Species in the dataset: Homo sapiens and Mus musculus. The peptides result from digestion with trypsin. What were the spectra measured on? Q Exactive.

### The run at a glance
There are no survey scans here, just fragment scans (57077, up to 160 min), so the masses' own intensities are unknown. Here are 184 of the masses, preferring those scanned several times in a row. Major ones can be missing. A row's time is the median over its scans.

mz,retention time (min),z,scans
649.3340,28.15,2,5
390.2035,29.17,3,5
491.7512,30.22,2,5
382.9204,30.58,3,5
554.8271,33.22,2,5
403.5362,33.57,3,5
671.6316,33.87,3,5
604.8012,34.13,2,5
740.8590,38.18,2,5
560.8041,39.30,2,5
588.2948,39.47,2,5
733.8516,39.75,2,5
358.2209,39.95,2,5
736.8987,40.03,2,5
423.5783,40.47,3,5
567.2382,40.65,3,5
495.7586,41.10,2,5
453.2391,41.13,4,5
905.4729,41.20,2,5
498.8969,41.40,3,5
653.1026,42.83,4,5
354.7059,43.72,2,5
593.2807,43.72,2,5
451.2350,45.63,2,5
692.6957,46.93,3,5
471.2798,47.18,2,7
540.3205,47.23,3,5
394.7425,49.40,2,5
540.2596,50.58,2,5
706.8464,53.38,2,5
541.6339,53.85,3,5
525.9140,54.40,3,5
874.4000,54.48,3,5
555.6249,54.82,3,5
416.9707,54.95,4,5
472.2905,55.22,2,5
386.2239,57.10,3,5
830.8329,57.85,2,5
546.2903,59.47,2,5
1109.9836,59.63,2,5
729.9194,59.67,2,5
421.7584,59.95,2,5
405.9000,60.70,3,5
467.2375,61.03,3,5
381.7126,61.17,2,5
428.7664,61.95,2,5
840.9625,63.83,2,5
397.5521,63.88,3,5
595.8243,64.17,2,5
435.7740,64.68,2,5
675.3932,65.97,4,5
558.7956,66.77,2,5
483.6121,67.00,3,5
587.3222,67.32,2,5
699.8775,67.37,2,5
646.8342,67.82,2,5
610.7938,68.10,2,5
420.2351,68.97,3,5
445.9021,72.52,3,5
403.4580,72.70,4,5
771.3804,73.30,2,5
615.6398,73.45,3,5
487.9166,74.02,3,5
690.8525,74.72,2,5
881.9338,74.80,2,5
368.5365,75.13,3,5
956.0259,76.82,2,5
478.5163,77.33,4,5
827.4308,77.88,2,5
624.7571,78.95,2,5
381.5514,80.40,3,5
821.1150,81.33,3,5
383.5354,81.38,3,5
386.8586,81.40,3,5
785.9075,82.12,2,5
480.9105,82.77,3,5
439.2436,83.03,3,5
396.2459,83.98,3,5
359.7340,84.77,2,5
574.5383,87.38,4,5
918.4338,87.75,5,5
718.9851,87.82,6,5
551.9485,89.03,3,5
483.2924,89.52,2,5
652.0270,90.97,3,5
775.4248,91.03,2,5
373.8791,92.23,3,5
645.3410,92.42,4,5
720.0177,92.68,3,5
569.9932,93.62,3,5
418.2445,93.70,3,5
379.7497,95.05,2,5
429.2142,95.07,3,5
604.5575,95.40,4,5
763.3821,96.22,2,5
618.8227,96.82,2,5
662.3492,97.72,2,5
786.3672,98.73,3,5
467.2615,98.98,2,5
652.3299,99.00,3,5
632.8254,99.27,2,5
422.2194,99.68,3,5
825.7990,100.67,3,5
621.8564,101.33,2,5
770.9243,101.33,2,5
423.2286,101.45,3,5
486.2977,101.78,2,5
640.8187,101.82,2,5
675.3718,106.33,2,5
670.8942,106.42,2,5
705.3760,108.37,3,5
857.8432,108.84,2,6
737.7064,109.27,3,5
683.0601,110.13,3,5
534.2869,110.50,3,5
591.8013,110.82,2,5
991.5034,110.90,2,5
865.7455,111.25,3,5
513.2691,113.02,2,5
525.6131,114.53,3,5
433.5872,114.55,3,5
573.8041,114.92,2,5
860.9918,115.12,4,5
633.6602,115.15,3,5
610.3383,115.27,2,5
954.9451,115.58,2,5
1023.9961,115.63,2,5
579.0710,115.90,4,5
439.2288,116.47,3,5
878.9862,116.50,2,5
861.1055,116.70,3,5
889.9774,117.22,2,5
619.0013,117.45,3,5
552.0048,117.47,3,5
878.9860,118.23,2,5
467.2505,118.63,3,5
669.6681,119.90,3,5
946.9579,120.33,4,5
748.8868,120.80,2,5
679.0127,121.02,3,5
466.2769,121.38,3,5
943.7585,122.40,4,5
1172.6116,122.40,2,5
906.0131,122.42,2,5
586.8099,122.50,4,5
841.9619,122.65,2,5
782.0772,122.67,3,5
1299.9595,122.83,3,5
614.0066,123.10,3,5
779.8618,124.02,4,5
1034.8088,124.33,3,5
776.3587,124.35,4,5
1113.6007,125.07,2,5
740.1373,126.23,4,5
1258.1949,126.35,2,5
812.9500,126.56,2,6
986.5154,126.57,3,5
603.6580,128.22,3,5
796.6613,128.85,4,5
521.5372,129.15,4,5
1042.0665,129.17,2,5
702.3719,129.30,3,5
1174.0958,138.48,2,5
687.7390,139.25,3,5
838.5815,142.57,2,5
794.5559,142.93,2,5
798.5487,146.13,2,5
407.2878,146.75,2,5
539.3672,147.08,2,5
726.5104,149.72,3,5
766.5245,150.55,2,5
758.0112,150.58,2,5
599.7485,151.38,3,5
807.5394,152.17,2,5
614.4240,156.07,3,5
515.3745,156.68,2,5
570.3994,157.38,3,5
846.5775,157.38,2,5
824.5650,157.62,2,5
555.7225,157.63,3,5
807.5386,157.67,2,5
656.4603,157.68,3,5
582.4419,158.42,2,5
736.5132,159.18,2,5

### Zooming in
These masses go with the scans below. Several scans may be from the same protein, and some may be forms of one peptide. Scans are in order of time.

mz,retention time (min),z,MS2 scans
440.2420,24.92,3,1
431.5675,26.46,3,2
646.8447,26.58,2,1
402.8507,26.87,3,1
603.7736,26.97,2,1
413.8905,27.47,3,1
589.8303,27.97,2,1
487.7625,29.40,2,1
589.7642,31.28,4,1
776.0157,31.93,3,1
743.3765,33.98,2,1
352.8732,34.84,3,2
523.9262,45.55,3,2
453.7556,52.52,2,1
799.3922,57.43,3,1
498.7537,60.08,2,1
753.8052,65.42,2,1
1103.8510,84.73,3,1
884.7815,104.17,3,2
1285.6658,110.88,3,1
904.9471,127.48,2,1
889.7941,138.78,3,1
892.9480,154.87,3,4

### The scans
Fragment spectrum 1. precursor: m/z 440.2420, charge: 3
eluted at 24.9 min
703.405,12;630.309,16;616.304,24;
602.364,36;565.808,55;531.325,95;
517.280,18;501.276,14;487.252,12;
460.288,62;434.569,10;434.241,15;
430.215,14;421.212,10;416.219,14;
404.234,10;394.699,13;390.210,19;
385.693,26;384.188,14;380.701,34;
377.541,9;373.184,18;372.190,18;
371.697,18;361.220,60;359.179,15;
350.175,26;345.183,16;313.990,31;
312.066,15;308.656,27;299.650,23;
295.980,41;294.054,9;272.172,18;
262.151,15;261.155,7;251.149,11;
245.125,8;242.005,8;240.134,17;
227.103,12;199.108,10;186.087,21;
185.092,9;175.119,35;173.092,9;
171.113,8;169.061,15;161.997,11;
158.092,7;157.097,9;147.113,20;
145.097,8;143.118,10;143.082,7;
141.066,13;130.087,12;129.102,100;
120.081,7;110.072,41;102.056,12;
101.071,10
Peak assignments:
* 102.056 = Imm-E
* 143.082 = internal AA
* 143.118 = internal AV-CO
* 145.097 = internal TA-CO
* 158.092 = y1-NH3
* 171.113 = internal AV
* 173.092 = internal TA
* 175.119 = y1
* 245.125 = y2-NH3
* 262.151 = y2
* 299.650 = b5-H2O++
* 308.656 = b5++
* 345.183 = a3
* 350.175 = b6-H2O++
* 359.179 = b6++
* 361.220 = y3
* 373.184 = b3
* 385.693 = b7-H2O++
* 394.699 = b7++
* 421.212 = b8-H2O++
* 430.215 = b8++
* 434.241 = precursor-H2O+++
* 434.569 = precursor-NH3+++
* 460.288 = y4
* 501.276 = b4
* 531.325 = y5
* 602.364 = y6
* 616.304 = b5
* 703.405 = y7
Top hit: RSEKDTAAVVSR (secure)

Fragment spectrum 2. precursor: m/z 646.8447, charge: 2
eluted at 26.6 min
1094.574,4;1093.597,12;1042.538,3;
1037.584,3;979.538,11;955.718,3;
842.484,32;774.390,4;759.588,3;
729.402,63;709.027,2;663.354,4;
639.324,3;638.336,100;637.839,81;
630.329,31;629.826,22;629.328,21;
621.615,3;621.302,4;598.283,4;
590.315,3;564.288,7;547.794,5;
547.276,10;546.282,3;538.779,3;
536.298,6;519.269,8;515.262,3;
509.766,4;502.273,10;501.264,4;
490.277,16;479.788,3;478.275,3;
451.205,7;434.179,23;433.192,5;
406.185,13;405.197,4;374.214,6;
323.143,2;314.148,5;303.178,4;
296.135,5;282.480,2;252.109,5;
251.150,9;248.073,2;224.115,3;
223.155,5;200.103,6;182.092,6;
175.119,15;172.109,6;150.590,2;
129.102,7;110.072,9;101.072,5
Peak assignments:
* 101.072 = a1
* 110.072 = Imm-H
* 172.109 = a2
* 175.119 = y1
* 182.092 = b2-H2O
* 200.103 = b2
* 223.155 = internal HI-CO
* 224.115 = internal NH-CO
* 251.150 = internal HI
* 252.109 = internal NH
* 296.135 = b3-H2O
* 303.178 = y2
* 314.148 = b3
* 374.214 = y3
* 433.192 = b4-H2O
* 434.179 = b4-NH3
* 451.205 = b4
* 478.275 = internal HIVQ
* 490.277 = y8++
* 502.273 = y4
* 538.779 = y9-NH3++
* 546.282 = b5-H2O
* 564.288 = b5
* 630.329 = y5
* 637.839 = precursor-H2O++
* 638.336 = precursor-NH3++
* 663.354 = b6
* 729.402 = y6
* 774.390 = b7-NH3
* 842.484 = y7
* 979.538 = y8
* 1093.597 = y9
Top hit: QANHIVQQAQR (secure)

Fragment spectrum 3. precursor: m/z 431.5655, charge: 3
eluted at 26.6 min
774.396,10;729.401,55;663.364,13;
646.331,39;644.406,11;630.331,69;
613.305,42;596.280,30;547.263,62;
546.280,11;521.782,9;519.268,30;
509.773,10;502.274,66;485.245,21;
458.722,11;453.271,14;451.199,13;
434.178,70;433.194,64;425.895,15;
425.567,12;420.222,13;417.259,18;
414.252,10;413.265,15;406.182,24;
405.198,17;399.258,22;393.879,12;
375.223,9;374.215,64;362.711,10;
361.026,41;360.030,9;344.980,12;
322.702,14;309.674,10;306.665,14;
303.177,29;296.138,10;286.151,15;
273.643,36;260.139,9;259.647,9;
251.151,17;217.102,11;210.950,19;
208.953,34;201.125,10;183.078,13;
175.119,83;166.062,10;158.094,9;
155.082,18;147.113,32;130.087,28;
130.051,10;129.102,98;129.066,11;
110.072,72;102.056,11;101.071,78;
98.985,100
Same neutral mass as scan 2, at another charge and at about the same time. The peaks in common include that scan's b6, y1, y2, y3, y4, y5 and y6.
Peak assignments:
* 101.071 = a1
* 110.072 = Imm-H
* 158.094 = y1-NH3
* 175.119 = y1
* 183.078 = b2-NH3
* 217.102 = b4-H2O++
* 251.151 = internal HI
* 273.643 = b5-H2O++
* 286.151 = a3
* 296.138 = b3-H2O
* 303.177 = y2
* 374.215 = y3
* 425.895 = precursor-NH3+++
* 433.194 = b4-H2O
* 434.178 = b4-NH3
* 485.245 = y4-NH3
* 502.274 = y4
* 546.280 = b5-H2O
* 547.263 = b5-NH3
* 613.305 = y5-NH3
* 630.331 = y5
* 646.331 = b6-NH3
* 663.364 = b6
* 729.401 = y6
* 774.396 = b7-NH3
Top hit: QANHIVQQAQR (secure)

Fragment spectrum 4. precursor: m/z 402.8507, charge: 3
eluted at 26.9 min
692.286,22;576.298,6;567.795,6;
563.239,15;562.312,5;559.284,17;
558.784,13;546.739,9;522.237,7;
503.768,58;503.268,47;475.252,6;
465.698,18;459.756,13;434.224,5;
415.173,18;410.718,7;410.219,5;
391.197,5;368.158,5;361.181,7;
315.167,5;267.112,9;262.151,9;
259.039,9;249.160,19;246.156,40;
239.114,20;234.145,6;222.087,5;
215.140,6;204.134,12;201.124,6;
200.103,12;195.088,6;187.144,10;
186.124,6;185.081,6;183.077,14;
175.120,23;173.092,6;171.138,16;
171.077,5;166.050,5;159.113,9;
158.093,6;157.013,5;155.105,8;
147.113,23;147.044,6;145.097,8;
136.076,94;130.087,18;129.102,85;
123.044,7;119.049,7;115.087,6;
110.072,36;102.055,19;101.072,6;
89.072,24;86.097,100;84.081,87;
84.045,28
Peak assignments:
* 84.045 = Imm-E-H2O
* 86.097 = Imm-L/I
* 102.055 = Imm-E
* 110.072 = Imm-H
* 136.076 = Imm-Y
* 158.093 = y1-NH3
* 175.120 = y1
* 246.156 = y2
* 249.160 = a2
* 361.181 = y3
* 368.158 = internal THE
* 415.173 = y7++
* 465.698 = y8++
* 522.237 = y9++
* 563.239 = y5
* 692.286 = y6
Top hit: YITHESDDAR (secure)

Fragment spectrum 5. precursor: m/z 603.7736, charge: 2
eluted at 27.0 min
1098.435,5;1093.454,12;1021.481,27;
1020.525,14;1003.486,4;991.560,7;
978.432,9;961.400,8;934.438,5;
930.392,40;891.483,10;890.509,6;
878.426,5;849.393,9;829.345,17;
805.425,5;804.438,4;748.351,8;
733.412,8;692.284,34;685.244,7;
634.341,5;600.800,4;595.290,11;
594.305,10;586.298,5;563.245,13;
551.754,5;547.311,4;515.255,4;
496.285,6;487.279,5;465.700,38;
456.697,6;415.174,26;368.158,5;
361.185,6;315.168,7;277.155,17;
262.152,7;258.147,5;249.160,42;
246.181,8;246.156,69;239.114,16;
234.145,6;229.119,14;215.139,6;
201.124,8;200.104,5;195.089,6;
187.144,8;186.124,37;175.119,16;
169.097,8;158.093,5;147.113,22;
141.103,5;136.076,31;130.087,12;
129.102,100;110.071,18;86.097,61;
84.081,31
The same neutral mass as scan 4, at another charge and at about the same time. Recurring here: that scan's y1, y2, y3, y5, y6, y7++ and y8++.
Peak assignments:
* 86.097 = Imm-L/I
* 110.071 = Imm-H
* 136.076 = Imm-Y
* 158.093 = y1-NH3
* 175.119 = y1
* 187.144 = internal IT-CO
* 215.139 = internal IT
* 239.114 = internal TH
* 246.156 = y2
* 249.160 = a2
* 277.155 = b2
* 361.185 = y3
* 368.158 = internal THE
* 415.174 = y7++
* 456.697 = y8-H2O++
* 465.700 = y8++
* 563.245 = y5
* 692.284 = y6
* 829.345 = y7
* 930.392 = y8
* 961.400 = b8
Top hit: YITHESDDAR (secure)

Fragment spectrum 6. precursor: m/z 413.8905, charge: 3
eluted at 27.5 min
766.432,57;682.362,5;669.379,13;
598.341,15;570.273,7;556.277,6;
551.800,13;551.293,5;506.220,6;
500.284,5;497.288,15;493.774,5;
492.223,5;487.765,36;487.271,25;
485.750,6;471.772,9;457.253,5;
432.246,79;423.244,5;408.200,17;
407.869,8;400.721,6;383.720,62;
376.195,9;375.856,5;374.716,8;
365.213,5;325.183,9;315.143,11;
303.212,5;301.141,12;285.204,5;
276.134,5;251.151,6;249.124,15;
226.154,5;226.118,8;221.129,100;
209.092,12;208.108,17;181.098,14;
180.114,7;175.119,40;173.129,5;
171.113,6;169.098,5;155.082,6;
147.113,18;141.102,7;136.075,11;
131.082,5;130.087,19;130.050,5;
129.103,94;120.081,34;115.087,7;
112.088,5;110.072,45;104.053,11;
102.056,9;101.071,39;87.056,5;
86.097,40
Peak assignments:
* 101.071 = Imm-Q
* 110.072 = Imm-H
* 112.088 = Imm-R-NH3
* 120.081 = Imm-F
* 141.102 = internal PA-CO
* 169.098 = internal PA
* 175.119 = y1
* 221.129 = a2
* 226.118 = internal QP
* 249.124 = b2
* 276.134 = internal FQ
* 285.204 = y2-H2O
* 303.212 = y2
* 374.716 = y7-H2O++
* 383.720 = y7++
* 423.244 = y3-NH3
* 432.246 = y8++
* 487.271 = y9-H2O++
* 487.765 = y9-NH3++
* 598.341 = y5
* 669.379 = y6
* 766.432 = y7
Top hit: TFQPPATGHKR (secure)

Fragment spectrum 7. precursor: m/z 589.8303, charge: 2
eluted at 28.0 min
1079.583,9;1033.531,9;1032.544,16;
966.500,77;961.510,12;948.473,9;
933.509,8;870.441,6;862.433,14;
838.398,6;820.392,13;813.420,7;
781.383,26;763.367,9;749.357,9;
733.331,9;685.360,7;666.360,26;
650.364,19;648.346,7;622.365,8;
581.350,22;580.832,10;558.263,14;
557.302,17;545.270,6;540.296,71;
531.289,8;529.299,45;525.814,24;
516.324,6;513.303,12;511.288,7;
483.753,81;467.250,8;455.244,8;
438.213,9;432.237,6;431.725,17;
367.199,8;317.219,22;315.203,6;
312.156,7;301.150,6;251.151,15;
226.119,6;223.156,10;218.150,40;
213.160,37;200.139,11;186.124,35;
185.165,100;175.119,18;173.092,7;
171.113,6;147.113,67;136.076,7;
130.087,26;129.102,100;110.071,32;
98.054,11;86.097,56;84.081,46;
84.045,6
Peak assignments:
* 84.081 = Imm-K-NH3
* 86.097 = Imm-L/I
* 110.071 = Imm-H
* 129.102 = y1-H2O
* 130.087 = y1-NH3
* 147.113 = y1
* 171.113 = internal LG
* 185.165 = a2
* 186.124 = internal GK
* 200.139 = y2-H2O
* 213.160 = b2
* 218.150 = y2
* 301.150 = internal GKD
* 312.156 = internal PDV
* 317.219 = y3
* 431.725 = b8++
* 438.213 = internal GKDH
* 455.244 = y8++
* 483.753 = y9++
* 511.288 = y5-H2O
* 513.303 = b5
* 529.299 = y5
* 531.289 = y10-H2O++
* 540.296 = y10++
* 580.832 = precursor-H2O++
* 622.365 = a6
* 648.346 = y6-H2O
* 650.364 = b6
* 666.360 = y6
* 763.367 = y7-H2O
* 781.383 = y7
* 862.433 = b8
* 933.509 = a9
* 961.510 = b9
* 966.500 = y9
* 1032.544 = b10
* 1079.583 = y10
Top hit: VLGKDHPDVAK (secure)

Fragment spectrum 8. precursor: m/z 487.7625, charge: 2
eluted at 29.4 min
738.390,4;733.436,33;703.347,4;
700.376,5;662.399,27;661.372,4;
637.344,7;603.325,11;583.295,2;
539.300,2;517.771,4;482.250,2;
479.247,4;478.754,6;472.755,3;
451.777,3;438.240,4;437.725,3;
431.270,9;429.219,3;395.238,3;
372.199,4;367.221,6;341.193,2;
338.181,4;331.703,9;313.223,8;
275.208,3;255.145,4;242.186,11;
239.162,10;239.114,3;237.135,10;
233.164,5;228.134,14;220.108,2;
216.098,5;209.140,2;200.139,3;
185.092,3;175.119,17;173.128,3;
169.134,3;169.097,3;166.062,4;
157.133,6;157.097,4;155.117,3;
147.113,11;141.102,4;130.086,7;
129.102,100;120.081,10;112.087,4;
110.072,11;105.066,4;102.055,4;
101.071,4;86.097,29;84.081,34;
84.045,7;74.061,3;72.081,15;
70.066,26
Peak assignments:
* 70.066 = Imm-P
* 84.045 = Imm-Q-NH3
* 101.071 = Imm-Q
* 112.087 = Imm-R-NH3
* 120.081 = Imm-F
* 175.119 = y1
* 216.098 = b2
* 255.145 = y2-NH3
* 341.193 = y3-H2O
* 372.199 = b3
* 478.754 = precursor-H2O++
* 479.247 = precursor-NH3++
* 603.325 = y5
* 703.347 = b6
Top hit: SQRPFSPR (probable)

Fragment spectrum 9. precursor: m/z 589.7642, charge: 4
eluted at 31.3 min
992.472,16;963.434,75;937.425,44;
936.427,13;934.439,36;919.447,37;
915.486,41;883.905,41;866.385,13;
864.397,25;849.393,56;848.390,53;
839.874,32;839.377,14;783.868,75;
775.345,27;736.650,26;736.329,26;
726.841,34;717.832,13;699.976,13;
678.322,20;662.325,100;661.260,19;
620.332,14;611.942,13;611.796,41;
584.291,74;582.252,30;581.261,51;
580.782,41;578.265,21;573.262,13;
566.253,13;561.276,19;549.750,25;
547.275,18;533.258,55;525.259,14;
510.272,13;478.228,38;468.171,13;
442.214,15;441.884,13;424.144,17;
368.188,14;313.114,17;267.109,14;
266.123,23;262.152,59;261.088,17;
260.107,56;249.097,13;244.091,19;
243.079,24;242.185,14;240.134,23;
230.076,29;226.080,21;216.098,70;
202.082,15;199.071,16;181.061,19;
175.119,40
Peak assignments:
* 175.119 = y1
* 202.082 = internal ND-CO
* 216.098 = internal EN-CO
* 226.080 = internal EN-H2O
* 230.076 = internal ND
* 243.079 = b2-NH3
* 244.091 = internal EN
* 260.107 = b2
* 262.152 = y2
* 368.188 = y6++
* 441.884 = y11+++
* 442.214 = y11+++ isotope
* 478.228 = y4
* 561.276 = y9++
* 611.796 = y10++
* 661.260 = b6
* 662.325 = y11++
* 717.832 = y12-H2O++
* 726.841 = y12++
* 775.345 = y13-NH3++
* 783.868 = y13++
* 839.377 = y14-H2O++
* 839.874 = y14-NH3++
* 848.390 = y14++
* 864.397 = y7
* 883.905 = y15++
* 934.439 = y16++
Top hit: MQNDTAENETTEKEEKSESR (probable)

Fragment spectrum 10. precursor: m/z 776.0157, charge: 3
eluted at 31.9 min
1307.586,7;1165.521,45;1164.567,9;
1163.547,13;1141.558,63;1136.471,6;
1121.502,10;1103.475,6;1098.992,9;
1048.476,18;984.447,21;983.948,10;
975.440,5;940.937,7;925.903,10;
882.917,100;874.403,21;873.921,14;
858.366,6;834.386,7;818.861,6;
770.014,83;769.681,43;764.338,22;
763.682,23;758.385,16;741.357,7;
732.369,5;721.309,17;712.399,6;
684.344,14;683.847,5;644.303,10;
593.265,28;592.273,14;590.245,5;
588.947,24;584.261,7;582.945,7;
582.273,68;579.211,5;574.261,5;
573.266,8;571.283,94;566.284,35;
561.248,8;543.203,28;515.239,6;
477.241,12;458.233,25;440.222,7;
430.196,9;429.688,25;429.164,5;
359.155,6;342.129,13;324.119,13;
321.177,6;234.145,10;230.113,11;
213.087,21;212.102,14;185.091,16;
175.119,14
Peak assignments:
* 212.102 = b2-H2O
* 213.087 = b2-NH3
* 230.113 = b2
* 234.145 = y2
* 321.177 = y3
* 342.129 = b3-NH3
* 359.155 = b3
* 429.164 = b4-NH3
* 440.222 = y4-H2O
* 458.233 = y4
* 543.203 = b5-H2O
* 573.266 = y5
* 644.303 = y6
* 683.847 = y12++
* 684.344 = y12++ isotope
* 741.357 = y13++
* 764.338 = y7-NH3
* 769.681 = precursor-H2O+++
* 770.014 = precursor-NH3+++
* 834.386 = y15++
* 873.921 = y16-H2O++
* 874.403 = y16-NH3++
* 882.917 = y16++
* 925.903 = b17-NH3++
* 975.440 = y18-NH3++
* 983.948 = y18++
* 984.447 = y18++ isotope
* 1048.476 = y19++
* 1098.992 = y20++
Top hit: QTESDPDADRTTLNHADHSSK at M+1 (secure)

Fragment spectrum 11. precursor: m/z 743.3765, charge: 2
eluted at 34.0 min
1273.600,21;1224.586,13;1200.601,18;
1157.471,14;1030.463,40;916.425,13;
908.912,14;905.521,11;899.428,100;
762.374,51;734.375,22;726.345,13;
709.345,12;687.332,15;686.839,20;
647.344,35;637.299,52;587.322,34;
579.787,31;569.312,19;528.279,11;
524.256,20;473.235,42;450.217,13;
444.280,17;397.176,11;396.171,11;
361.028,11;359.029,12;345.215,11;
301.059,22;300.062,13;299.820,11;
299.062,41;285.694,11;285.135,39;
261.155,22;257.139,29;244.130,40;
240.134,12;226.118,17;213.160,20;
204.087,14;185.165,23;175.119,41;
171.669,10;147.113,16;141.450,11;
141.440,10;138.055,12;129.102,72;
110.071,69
Peak assignments:
* 110.071 = Imm-H
* 175.119 = y1
* 185.165 = a2
* 213.160 = b2
* 244.130 = internal DK
* 450.217 = y8++
* 569.312 = b5-H2O
* 579.787 = y10++
* 587.322 = b5
* 637.299 = y11++
* 647.344 = y6
* 686.839 = y12++
* 734.375 = precursor-H2O++
* 762.374 = y7
* 899.428 = y8
* 1030.463 = y9
* 1273.600 = y11
Top hit: IVDKMHDSNTGIR (secure)

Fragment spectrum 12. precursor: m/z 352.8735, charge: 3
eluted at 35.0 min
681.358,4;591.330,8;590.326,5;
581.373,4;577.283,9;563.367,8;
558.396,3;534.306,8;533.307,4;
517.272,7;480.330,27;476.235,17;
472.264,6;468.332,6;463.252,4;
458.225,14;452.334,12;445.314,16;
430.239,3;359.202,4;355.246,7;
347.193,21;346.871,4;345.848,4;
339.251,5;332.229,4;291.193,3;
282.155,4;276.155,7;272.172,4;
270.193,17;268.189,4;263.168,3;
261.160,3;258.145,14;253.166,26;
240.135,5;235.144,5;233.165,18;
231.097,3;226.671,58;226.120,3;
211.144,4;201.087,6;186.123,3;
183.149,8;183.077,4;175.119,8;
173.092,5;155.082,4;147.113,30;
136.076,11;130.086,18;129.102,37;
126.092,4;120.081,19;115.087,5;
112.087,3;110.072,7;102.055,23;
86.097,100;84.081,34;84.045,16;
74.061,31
Peak assignments:
* 74.061 = y1++
* 84.045 = Imm-E-H2O
* 84.081 = Imm-K-NH3
* 86.097 = Imm-L/I
* 102.055 = Imm-E
* 112.087 = Imm-R-NH3
* 129.102 = y1-H2O
* 130.086 = y1-NH3
* 147.113 = y1
* 173.092 = internal EA-CO
* 175.119 = b3-H2O++
* 183.077 = internal EA-H2O
* 183.149 = internal PL-CO
* 201.087 = internal EA
* 211.144 = internal PL
* 231.097 = internal TE
* 253.166 = b2-NH3
* 258.145 = y2-H2O
* 270.193 = b2
* 276.155 = y2
* 291.193 = b5++
* 339.251 = a3
* 346.871 = precursor-H2O+++
* 347.193 = y3
* 452.334 = a4
* 458.225 = y4-H2O
* 472.264 = y8++
* 476.235 = y4
* 480.330 = b4
* 563.367 = b5-H2O
* 577.283 = y5
* 581.373 = b5
Top hit: IRPLTEAEK (secure)

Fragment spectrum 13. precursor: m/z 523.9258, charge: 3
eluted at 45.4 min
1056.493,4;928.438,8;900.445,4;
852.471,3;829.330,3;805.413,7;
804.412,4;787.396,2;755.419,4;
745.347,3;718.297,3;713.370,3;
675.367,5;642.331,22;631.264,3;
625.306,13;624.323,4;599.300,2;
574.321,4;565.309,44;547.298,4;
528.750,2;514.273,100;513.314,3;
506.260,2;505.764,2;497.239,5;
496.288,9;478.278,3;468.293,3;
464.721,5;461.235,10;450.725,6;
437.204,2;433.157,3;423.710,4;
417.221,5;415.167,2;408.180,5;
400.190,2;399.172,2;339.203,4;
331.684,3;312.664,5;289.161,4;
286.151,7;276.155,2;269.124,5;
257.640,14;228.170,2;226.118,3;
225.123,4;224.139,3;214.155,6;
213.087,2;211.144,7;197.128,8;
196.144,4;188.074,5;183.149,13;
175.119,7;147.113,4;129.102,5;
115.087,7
Peak assignments: none made
Top hit: not identified

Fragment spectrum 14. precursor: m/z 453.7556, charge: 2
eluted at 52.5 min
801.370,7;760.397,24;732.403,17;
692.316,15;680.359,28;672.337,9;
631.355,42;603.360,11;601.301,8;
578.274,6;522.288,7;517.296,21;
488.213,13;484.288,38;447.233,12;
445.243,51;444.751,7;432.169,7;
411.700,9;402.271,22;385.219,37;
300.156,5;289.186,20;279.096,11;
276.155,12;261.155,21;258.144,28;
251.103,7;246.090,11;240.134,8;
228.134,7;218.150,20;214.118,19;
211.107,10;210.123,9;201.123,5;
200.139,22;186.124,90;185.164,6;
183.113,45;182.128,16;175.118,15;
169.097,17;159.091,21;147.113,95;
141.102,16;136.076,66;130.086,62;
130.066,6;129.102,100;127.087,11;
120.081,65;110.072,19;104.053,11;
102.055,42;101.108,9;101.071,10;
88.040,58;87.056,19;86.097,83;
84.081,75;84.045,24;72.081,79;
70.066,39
Peak assignments:
* 72.081 = Imm-V
* 84.045 = Imm-E-H2O
* 84.081 = Imm-K-NH3
* 86.097 = Imm-L/I
* 88.040 = Imm-D
* 101.108 = Imm-K
* 102.055 = Imm-E
* 120.081 = Imm-F
* 129.102 = y1-H2O
* 130.086 = y1-NH3
* 147.113 = y1
* 258.144 = y2-H2O
* 276.155 = y2
* 385.219 = b3
* 444.751 = precursor-H2O++
* 445.243 = precursor-NH3++
* 484.288 = b4
* 522.288 = y4
* 603.360 = a5
* 631.355 = b5
* 732.403 = a6
* 760.397 = b6
Top hit: RLDVFEK (secure)
Likely also present: QVYDIAAK [z=2] - y2 218.150, b2 228.134, y3 289.186, y4 402.271, y5 517.296, y6 680.359

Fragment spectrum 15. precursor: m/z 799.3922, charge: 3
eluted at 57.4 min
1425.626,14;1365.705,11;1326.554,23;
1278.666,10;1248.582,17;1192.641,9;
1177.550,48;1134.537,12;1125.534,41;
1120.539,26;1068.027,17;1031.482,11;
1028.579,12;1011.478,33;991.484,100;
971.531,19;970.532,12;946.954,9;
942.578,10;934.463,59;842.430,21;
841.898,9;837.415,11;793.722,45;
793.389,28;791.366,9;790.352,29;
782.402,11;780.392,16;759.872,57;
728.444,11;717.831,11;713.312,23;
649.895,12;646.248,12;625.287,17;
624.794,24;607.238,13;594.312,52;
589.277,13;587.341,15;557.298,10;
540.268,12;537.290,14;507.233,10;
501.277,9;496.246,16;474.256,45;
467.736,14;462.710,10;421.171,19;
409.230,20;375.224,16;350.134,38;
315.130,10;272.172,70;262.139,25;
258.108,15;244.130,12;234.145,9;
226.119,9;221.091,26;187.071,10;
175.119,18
Peak assignments:
* 244.130 = y2-H2O
* 262.139 = y2
* 375.224 = y3
* 507.233 = b11-H2O++
* 793.389 = precursor-H2O+++
* 793.722 = precursor-NH3+++
* 841.898 = b17++
* 946.954 = b19++
* 1011.478 = b20++
* 1028.579 = y9
* 1031.482 = b11
* 1068.027 = b21++
* 1120.539 = y22++
* 1125.534 = b22++
* 1278.666 = y11
* 1365.705 = y12
Top hit: RPPSSSSSSSASSYTGRPIELDK (probable)
Likely also present: YGEAGEGPGWGGAHPR [z=2] - y1 175.119, b2 221.091, y2 272.172, b3 350.134, y3 409.230, b4 421.171, y5 537.290, y6 594.312, b6 607.238, y7 780.392, y8 837.415, y9 934.463, y10 991.484, y12 1177.550, y13 1248.582, b14 1326.554

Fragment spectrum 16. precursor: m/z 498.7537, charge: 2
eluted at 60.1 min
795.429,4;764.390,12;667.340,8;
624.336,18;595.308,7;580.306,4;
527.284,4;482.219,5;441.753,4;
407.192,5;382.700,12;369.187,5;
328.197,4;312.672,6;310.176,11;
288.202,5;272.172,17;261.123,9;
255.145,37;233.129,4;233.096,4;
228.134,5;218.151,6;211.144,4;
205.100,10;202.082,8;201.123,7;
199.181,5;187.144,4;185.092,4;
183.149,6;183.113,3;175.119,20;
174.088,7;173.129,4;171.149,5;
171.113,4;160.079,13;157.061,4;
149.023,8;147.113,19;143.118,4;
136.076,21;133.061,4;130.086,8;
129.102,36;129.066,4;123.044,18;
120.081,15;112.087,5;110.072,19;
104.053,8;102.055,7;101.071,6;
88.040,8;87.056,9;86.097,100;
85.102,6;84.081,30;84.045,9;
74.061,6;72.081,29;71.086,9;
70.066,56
Peak assignments:
* 84.081 = Imm-K-NH3
* 86.097 = Imm-L/I
* 87.056 = a1
* 88.040 = Imm-D
* 129.102 = y1-H2O
* 130.086 = y1-NH3
* 136.076 = Imm-Y
* 147.113 = y1
* 174.088 = a2
* 202.082 = b2
* 310.176 = y2
* 407.192 = y3-H2O
* 595.308 = y5
* 795.429 = y7
Top hit: NSSIIGDYK (secure)

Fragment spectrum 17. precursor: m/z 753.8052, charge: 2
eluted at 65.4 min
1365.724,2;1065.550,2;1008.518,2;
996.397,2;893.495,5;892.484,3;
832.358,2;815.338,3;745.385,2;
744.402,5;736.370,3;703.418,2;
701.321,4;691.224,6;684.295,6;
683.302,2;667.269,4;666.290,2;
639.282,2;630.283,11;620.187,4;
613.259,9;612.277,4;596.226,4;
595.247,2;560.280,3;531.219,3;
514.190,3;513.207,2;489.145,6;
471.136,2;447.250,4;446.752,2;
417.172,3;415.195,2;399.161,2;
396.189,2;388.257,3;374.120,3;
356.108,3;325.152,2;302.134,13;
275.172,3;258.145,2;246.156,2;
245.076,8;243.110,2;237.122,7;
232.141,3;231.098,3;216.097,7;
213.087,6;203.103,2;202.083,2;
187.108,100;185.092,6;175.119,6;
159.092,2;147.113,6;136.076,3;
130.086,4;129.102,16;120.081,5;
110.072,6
Peak assignments:
* 185.092 = internal DP-CO
* 187.108 = y2
* 202.083 = internal NS
* 213.087 = internal DP
* 216.097 = b2
* 245.076 = internal DE
* 302.134 = y3
* 356.108 = internal DEE-H2O
* 374.120 = internal DEE
* 399.161 = b4-H2O
* 415.195 = internal NSNV
* 417.172 = b4
* 489.145 = internal DEED
* 513.207 = b5-H2O
* 514.190 = b5-NH3
* 531.219 = b5
* 612.277 = b6-H2O
* 613.259 = b6-NH3
* 630.283 = b6
* 684.295 = b7-NH3
* 701.321 = b7
* 815.338 = b8-NH3
* 832.358 = b8
Top hit: NTNSNVAMDEEDPA (secure)

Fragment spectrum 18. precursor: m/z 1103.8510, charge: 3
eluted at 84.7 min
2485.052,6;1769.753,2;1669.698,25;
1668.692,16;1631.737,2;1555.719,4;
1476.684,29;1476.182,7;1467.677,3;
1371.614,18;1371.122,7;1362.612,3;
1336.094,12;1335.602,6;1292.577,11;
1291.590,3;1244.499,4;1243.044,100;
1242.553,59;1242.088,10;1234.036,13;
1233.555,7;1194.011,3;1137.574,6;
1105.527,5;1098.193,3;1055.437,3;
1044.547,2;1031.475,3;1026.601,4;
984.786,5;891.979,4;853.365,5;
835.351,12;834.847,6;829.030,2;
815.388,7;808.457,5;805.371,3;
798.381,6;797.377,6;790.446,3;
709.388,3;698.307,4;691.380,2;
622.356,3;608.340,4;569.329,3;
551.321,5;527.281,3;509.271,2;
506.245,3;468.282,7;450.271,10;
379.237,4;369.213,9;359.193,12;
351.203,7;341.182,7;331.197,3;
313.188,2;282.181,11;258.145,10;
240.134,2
Peak assignments:
* 240.134 = b3-H2O
* 258.145 = b3
* 282.181 = internal PIA
* 331.197 = a4
* 341.182 = b4-H2O
* 359.193 = b4
* 369.213 = internal GTPI
* 468.282 = internal PIASV
* 506.245 = y4
* 551.321 = b6-H2O
* 569.329 = b6
* 622.356 = b7-H2O
* 709.388 = b8-H2O
* 808.457 = b9-H2O
* 834.847 = y15++
* 835.351 = y7-H2O
* 853.365 = y7
* 1055.437 = y9
* 1194.011 = y23++
* 1234.036 = y24-NH3++
* 1242.553 = y24++
* 1243.044 = y24++ isotope
* 1335.602 = y26++
* 1336.094 = y26++ isotope
* 1362.612 = y27-NH3++
* 1371.122 = y27++
* 1371.614 = y27++ isotope
* 1467.677 = y29-NH3++
* 1476.182 = y29++
* 1668.692 = y15
* 1669.698 = y15 isotope
Top hit: TVGTPIASVPGSTN(deam)TGTVPGSEKDSDSMETEEK (favoured)

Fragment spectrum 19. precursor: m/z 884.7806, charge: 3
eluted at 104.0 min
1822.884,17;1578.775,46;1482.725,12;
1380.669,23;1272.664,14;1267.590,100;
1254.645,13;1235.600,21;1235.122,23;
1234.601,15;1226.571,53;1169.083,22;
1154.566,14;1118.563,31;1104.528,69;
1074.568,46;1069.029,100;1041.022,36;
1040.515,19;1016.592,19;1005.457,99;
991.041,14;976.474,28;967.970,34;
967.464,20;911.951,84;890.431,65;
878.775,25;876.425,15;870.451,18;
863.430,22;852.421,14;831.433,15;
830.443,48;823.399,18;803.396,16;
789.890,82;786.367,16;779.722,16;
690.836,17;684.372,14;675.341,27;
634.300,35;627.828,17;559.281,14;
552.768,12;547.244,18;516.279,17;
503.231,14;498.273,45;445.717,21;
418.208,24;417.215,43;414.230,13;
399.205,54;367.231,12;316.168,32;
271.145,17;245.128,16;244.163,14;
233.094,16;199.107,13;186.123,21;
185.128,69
Peak assignments:
* 185.128 = b2
* 186.123 = internal GK
* 199.107 = internal PT
* 233.094 = internal MT
* 245.128 = internal PF
* 316.168 = b3
* 399.205 = b4-H2O
* 417.215 = b4
* 418.208 = y3
* 445.717 = y7++
* 498.273 = b5-H2O
* 503.231 = y8++
* 516.279 = b5
* 547.244 = y4
* 552.768 = y9++
* 627.828 = b12-H2O++
* 634.300 = y10++
* 675.341 = y5
* 684.372 = b7-NH3
* 690.836 = y11++
* 779.722 = y20+++
* 786.367 = y6-NH3
* 789.890 = y13++
* 803.396 = y6
* 830.443 = b8
* 863.430 = y14++
* 878.775 = precursor-H2O+++
* 890.431 = y7
* 911.951 = y15++
* 967.464 = y16-H2O++
* 967.970 = y16-NH3++
* 976.474 = y16++
* 1005.457 = y8
* 1040.515 = y17++
* 1041.022 = y17++ isotope
* 1069.029 = y18++
* 1074.568 = b10
* 1104.528 = y9
* 1118.563 = y19++
* 1169.083 = y20++
* 1234.601 = y21++
* 1254.645 = b12-H2O
* 1267.590 = y10
* 1272.664 = b12
* 1380.669 = y11
* 1578.775 = y13
* 1822.884 = y15
Top hit: ALMTVGKEPFPTIYVDSQKENER (secure)

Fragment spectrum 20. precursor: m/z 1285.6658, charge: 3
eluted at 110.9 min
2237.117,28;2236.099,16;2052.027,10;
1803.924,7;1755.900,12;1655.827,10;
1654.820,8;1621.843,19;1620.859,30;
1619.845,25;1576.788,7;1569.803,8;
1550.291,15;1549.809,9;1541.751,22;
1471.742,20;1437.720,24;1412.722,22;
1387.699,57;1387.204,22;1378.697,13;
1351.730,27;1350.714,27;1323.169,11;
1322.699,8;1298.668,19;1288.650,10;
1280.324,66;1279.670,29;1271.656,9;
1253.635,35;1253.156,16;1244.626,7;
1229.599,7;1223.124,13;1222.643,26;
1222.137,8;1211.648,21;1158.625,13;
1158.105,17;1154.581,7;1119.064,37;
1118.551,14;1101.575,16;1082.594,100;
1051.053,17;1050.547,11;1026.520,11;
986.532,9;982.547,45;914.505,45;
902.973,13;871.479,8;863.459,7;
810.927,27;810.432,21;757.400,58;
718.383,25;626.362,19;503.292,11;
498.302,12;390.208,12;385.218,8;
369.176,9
Peak assignments:
* 369.176 = internal PAEA
* 385.218 = b3
* 390.208 = y3
* 498.302 = b4
* 503.292 = y4
* 626.362 = b5
* 718.383 = y6
* 757.400 = b6
* 810.432 = b15++
* 810.927 = b15++ isotope
* 914.505 = y8
* 982.547 = b8
* 986.532 = b19++
* 1026.520 = y19++
* 1050.547 = b20++
* 1051.053 = b20++ isotope
* 1082.594 = y10
* 1118.551 = y21++
* 1211.648 = y11
* 1222.137 = b23++
* 1244.626 = y24-NH3++
* 1279.670 = b11
* 1288.650 = y25++
* 1298.668 = y12
* 1350.714 = b12
* 1378.697 = b26-NH3++
* 1387.204 = b26++
* 1387.699 = b26++ isotope
* 1412.722 = y13
* 1541.751 = y14
* 1549.809 = y30++
* 1619.845 = b15
* 1620.859 = b15 isotope
* 1654.820 = y15
* 1655.827 = y15 isotope
* 1755.900 = y16
* 1803.924 = b17
* 2052.027 = y19
* 2236.099 = y21
* 2237.117 = y21 isotope
Top hit: RVEIQMPKPAEAPTAPSPAQTLENSEPAPVSQLQSR (secure)

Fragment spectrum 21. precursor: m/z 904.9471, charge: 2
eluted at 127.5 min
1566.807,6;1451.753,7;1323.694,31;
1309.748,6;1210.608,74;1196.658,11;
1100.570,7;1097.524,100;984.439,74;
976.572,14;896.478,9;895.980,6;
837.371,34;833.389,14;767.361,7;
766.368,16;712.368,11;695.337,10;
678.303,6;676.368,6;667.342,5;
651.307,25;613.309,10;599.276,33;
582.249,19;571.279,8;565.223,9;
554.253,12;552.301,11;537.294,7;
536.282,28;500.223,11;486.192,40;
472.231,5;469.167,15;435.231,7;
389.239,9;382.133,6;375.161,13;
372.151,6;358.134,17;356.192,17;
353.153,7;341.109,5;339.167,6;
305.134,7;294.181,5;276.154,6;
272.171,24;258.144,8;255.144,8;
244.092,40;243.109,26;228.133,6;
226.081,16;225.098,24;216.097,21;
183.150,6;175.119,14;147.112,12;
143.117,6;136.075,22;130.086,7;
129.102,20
Peak assignments:
* 136.075 = Imm-Y
* 175.119 = y1
* 216.097 = a2
* 226.081 = b2-H2O
* 243.109 = internal NQ
* 244.092 = b2
* 255.144 = y2-NH3
* 272.171 = y2
* 341.109 = b3-NH3
* 356.192 = internal NQL
* 358.134 = b3
* 372.151 = internal ENQ
* 435.231 = y3
* 469.167 = b4-NH3
* 486.192 = b4
* 536.282 = y4
* 571.279 = a5
* 582.249 = b5-NH3
* 599.276 = b5
* 651.307 = y5
* 695.337 = b6-NH3
* 837.371 = y7
* 984.439 = y8
* 1097.524 = y9
* 1210.608 = y10
* 1323.694 = y11
* 1451.753 = y12
Top hit: NENQLIIFADDTYPR (secure)
Likely also present: HSQFIGYPITLYLEK [z=2] - y1 147.112, b2 225.098, y2 276.154, b3 353.153, y3 389.239, b4 500.223, y4 552.301, b5 613.309, b7 833.389, y8 976.572, y10 1196.658

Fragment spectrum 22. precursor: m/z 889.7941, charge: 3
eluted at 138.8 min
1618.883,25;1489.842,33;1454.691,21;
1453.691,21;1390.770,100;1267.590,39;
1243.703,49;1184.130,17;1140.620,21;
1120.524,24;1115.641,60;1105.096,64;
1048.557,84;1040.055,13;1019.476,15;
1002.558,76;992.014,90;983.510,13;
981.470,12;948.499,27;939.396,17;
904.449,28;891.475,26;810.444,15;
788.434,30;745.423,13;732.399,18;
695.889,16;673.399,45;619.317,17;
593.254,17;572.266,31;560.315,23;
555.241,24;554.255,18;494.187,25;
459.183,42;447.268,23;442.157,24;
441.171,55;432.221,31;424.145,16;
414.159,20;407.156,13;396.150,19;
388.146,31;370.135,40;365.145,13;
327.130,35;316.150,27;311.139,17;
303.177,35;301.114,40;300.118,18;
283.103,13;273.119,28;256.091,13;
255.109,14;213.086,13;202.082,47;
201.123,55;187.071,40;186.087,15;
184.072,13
Peak assignments:
* 184.072 = internal NS-H2O
* 186.087 = internal AN
* 187.071 = b2
* 201.123 = internal LS
* 202.082 = internal NS
* 273.119 = a3
* 283.103 = b3-H2O
* 301.114 = b3
* 303.177 = y2
* 365.145 = internal SNY
* 370.135 = b4-H2O
* 388.146 = b4
* 407.156 = internal NYE
* 432.221 = y3
* 441.171 = b5-H2O
* 442.157 = b5-NH3
* 459.183 = b5
* 494.187 = internal SNYE
* 554.255 = b6-H2O
* 555.241 = b6-NH3
* 560.315 = y4
* 572.266 = b6
* 673.399 = y5
* 695.889 = y11++
* 745.423 = y12++
* 788.434 = y6
* 891.475 = y14++
* 948.499 = y15++
* 992.014 = y16++
* 1002.558 = y8
* 1048.557 = y17++
* 1105.096 = y18++
* 1115.641 = y9
* 1140.620 = y19++
* 1184.130 = y20++
* 1243.703 = y10
* 1390.770 = y11
* 1489.842 = y12
* 1618.883 = y13
Top hit: DANSALLSNYEVFQLLTDLKEQR (secure)

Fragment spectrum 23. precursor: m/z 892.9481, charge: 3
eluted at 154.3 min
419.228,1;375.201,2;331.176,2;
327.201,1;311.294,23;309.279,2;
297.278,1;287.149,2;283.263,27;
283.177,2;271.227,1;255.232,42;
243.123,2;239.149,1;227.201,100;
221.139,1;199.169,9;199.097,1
Peak assignments: none made
Top hit: unassigned

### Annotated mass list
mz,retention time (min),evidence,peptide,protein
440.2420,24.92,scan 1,RSEKDTAAVVSR,RAB11FIP1
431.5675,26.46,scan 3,QANHIVQQAQR,PHLDB2
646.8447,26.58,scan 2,QANHIVQQAQR,PHLDB2
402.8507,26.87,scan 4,YITHESDDAR,PRKD2 (or a close relative)
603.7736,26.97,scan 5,YITHESDDAR,PRKD2 (or a close relative)
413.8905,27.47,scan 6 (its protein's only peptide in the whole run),TFQPPATGHKR,GSDMD (rests on one peptide)
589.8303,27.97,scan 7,VLGKDHPDVAK,KLC1
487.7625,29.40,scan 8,SQRPFSPR,LUZP1
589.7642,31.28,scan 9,MQNDTAENETTEKEEKSESR,CALD1
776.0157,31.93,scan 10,QTESDPDADRTTLNHADHSSK at M+1,EHBP1
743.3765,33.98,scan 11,IVDKMHDSNTGIR,PLEK2
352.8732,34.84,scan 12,IRPLTEAEK,NOC3L
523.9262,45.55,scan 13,not assigned,-
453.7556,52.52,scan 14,RLDVFEK,PSMD1
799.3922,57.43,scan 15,RPPSSSSSSSASSYTGRPIELDK,PRKD2
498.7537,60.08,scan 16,NSSIIGDYK,RABGAP1
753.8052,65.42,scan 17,NTNSNVAMDEEDPA,CRCP
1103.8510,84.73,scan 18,TVGTPIASVPGSTN(deam)TGTVPGSEKDSDSMETEEK (uncertain),"PSMD1, if the peptide is right"
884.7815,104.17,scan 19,ALMTVGKEPFPTIYVDSQKENER,NARS1
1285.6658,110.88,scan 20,RVEIQMPKPAEAPTAPSPAQTLENSEPAPVSQLQSR,SEPTIN9
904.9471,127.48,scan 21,NENQLIIFADDTYPR,SF3B3
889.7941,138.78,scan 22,DANSALLSNYEVFQLLTDLKEQR,CRCP
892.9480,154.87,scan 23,not assigned,-

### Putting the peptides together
- Scans 4, 5 and 15: 2 peptides of Serine/threonine-protein kinase D2 (PRKD2, Q9BZL6). These scans cover residues 233-255 and 827-836 of its 878 residues. 1 of the peptides could also come from a close relative.
- Scans 17 and 22: 2 peptides of DNA-directed RNA polymerase III subunit RPC9 (CRCP, O75575). These scans cover residues 5-27 and 135-148 of its 148 residues.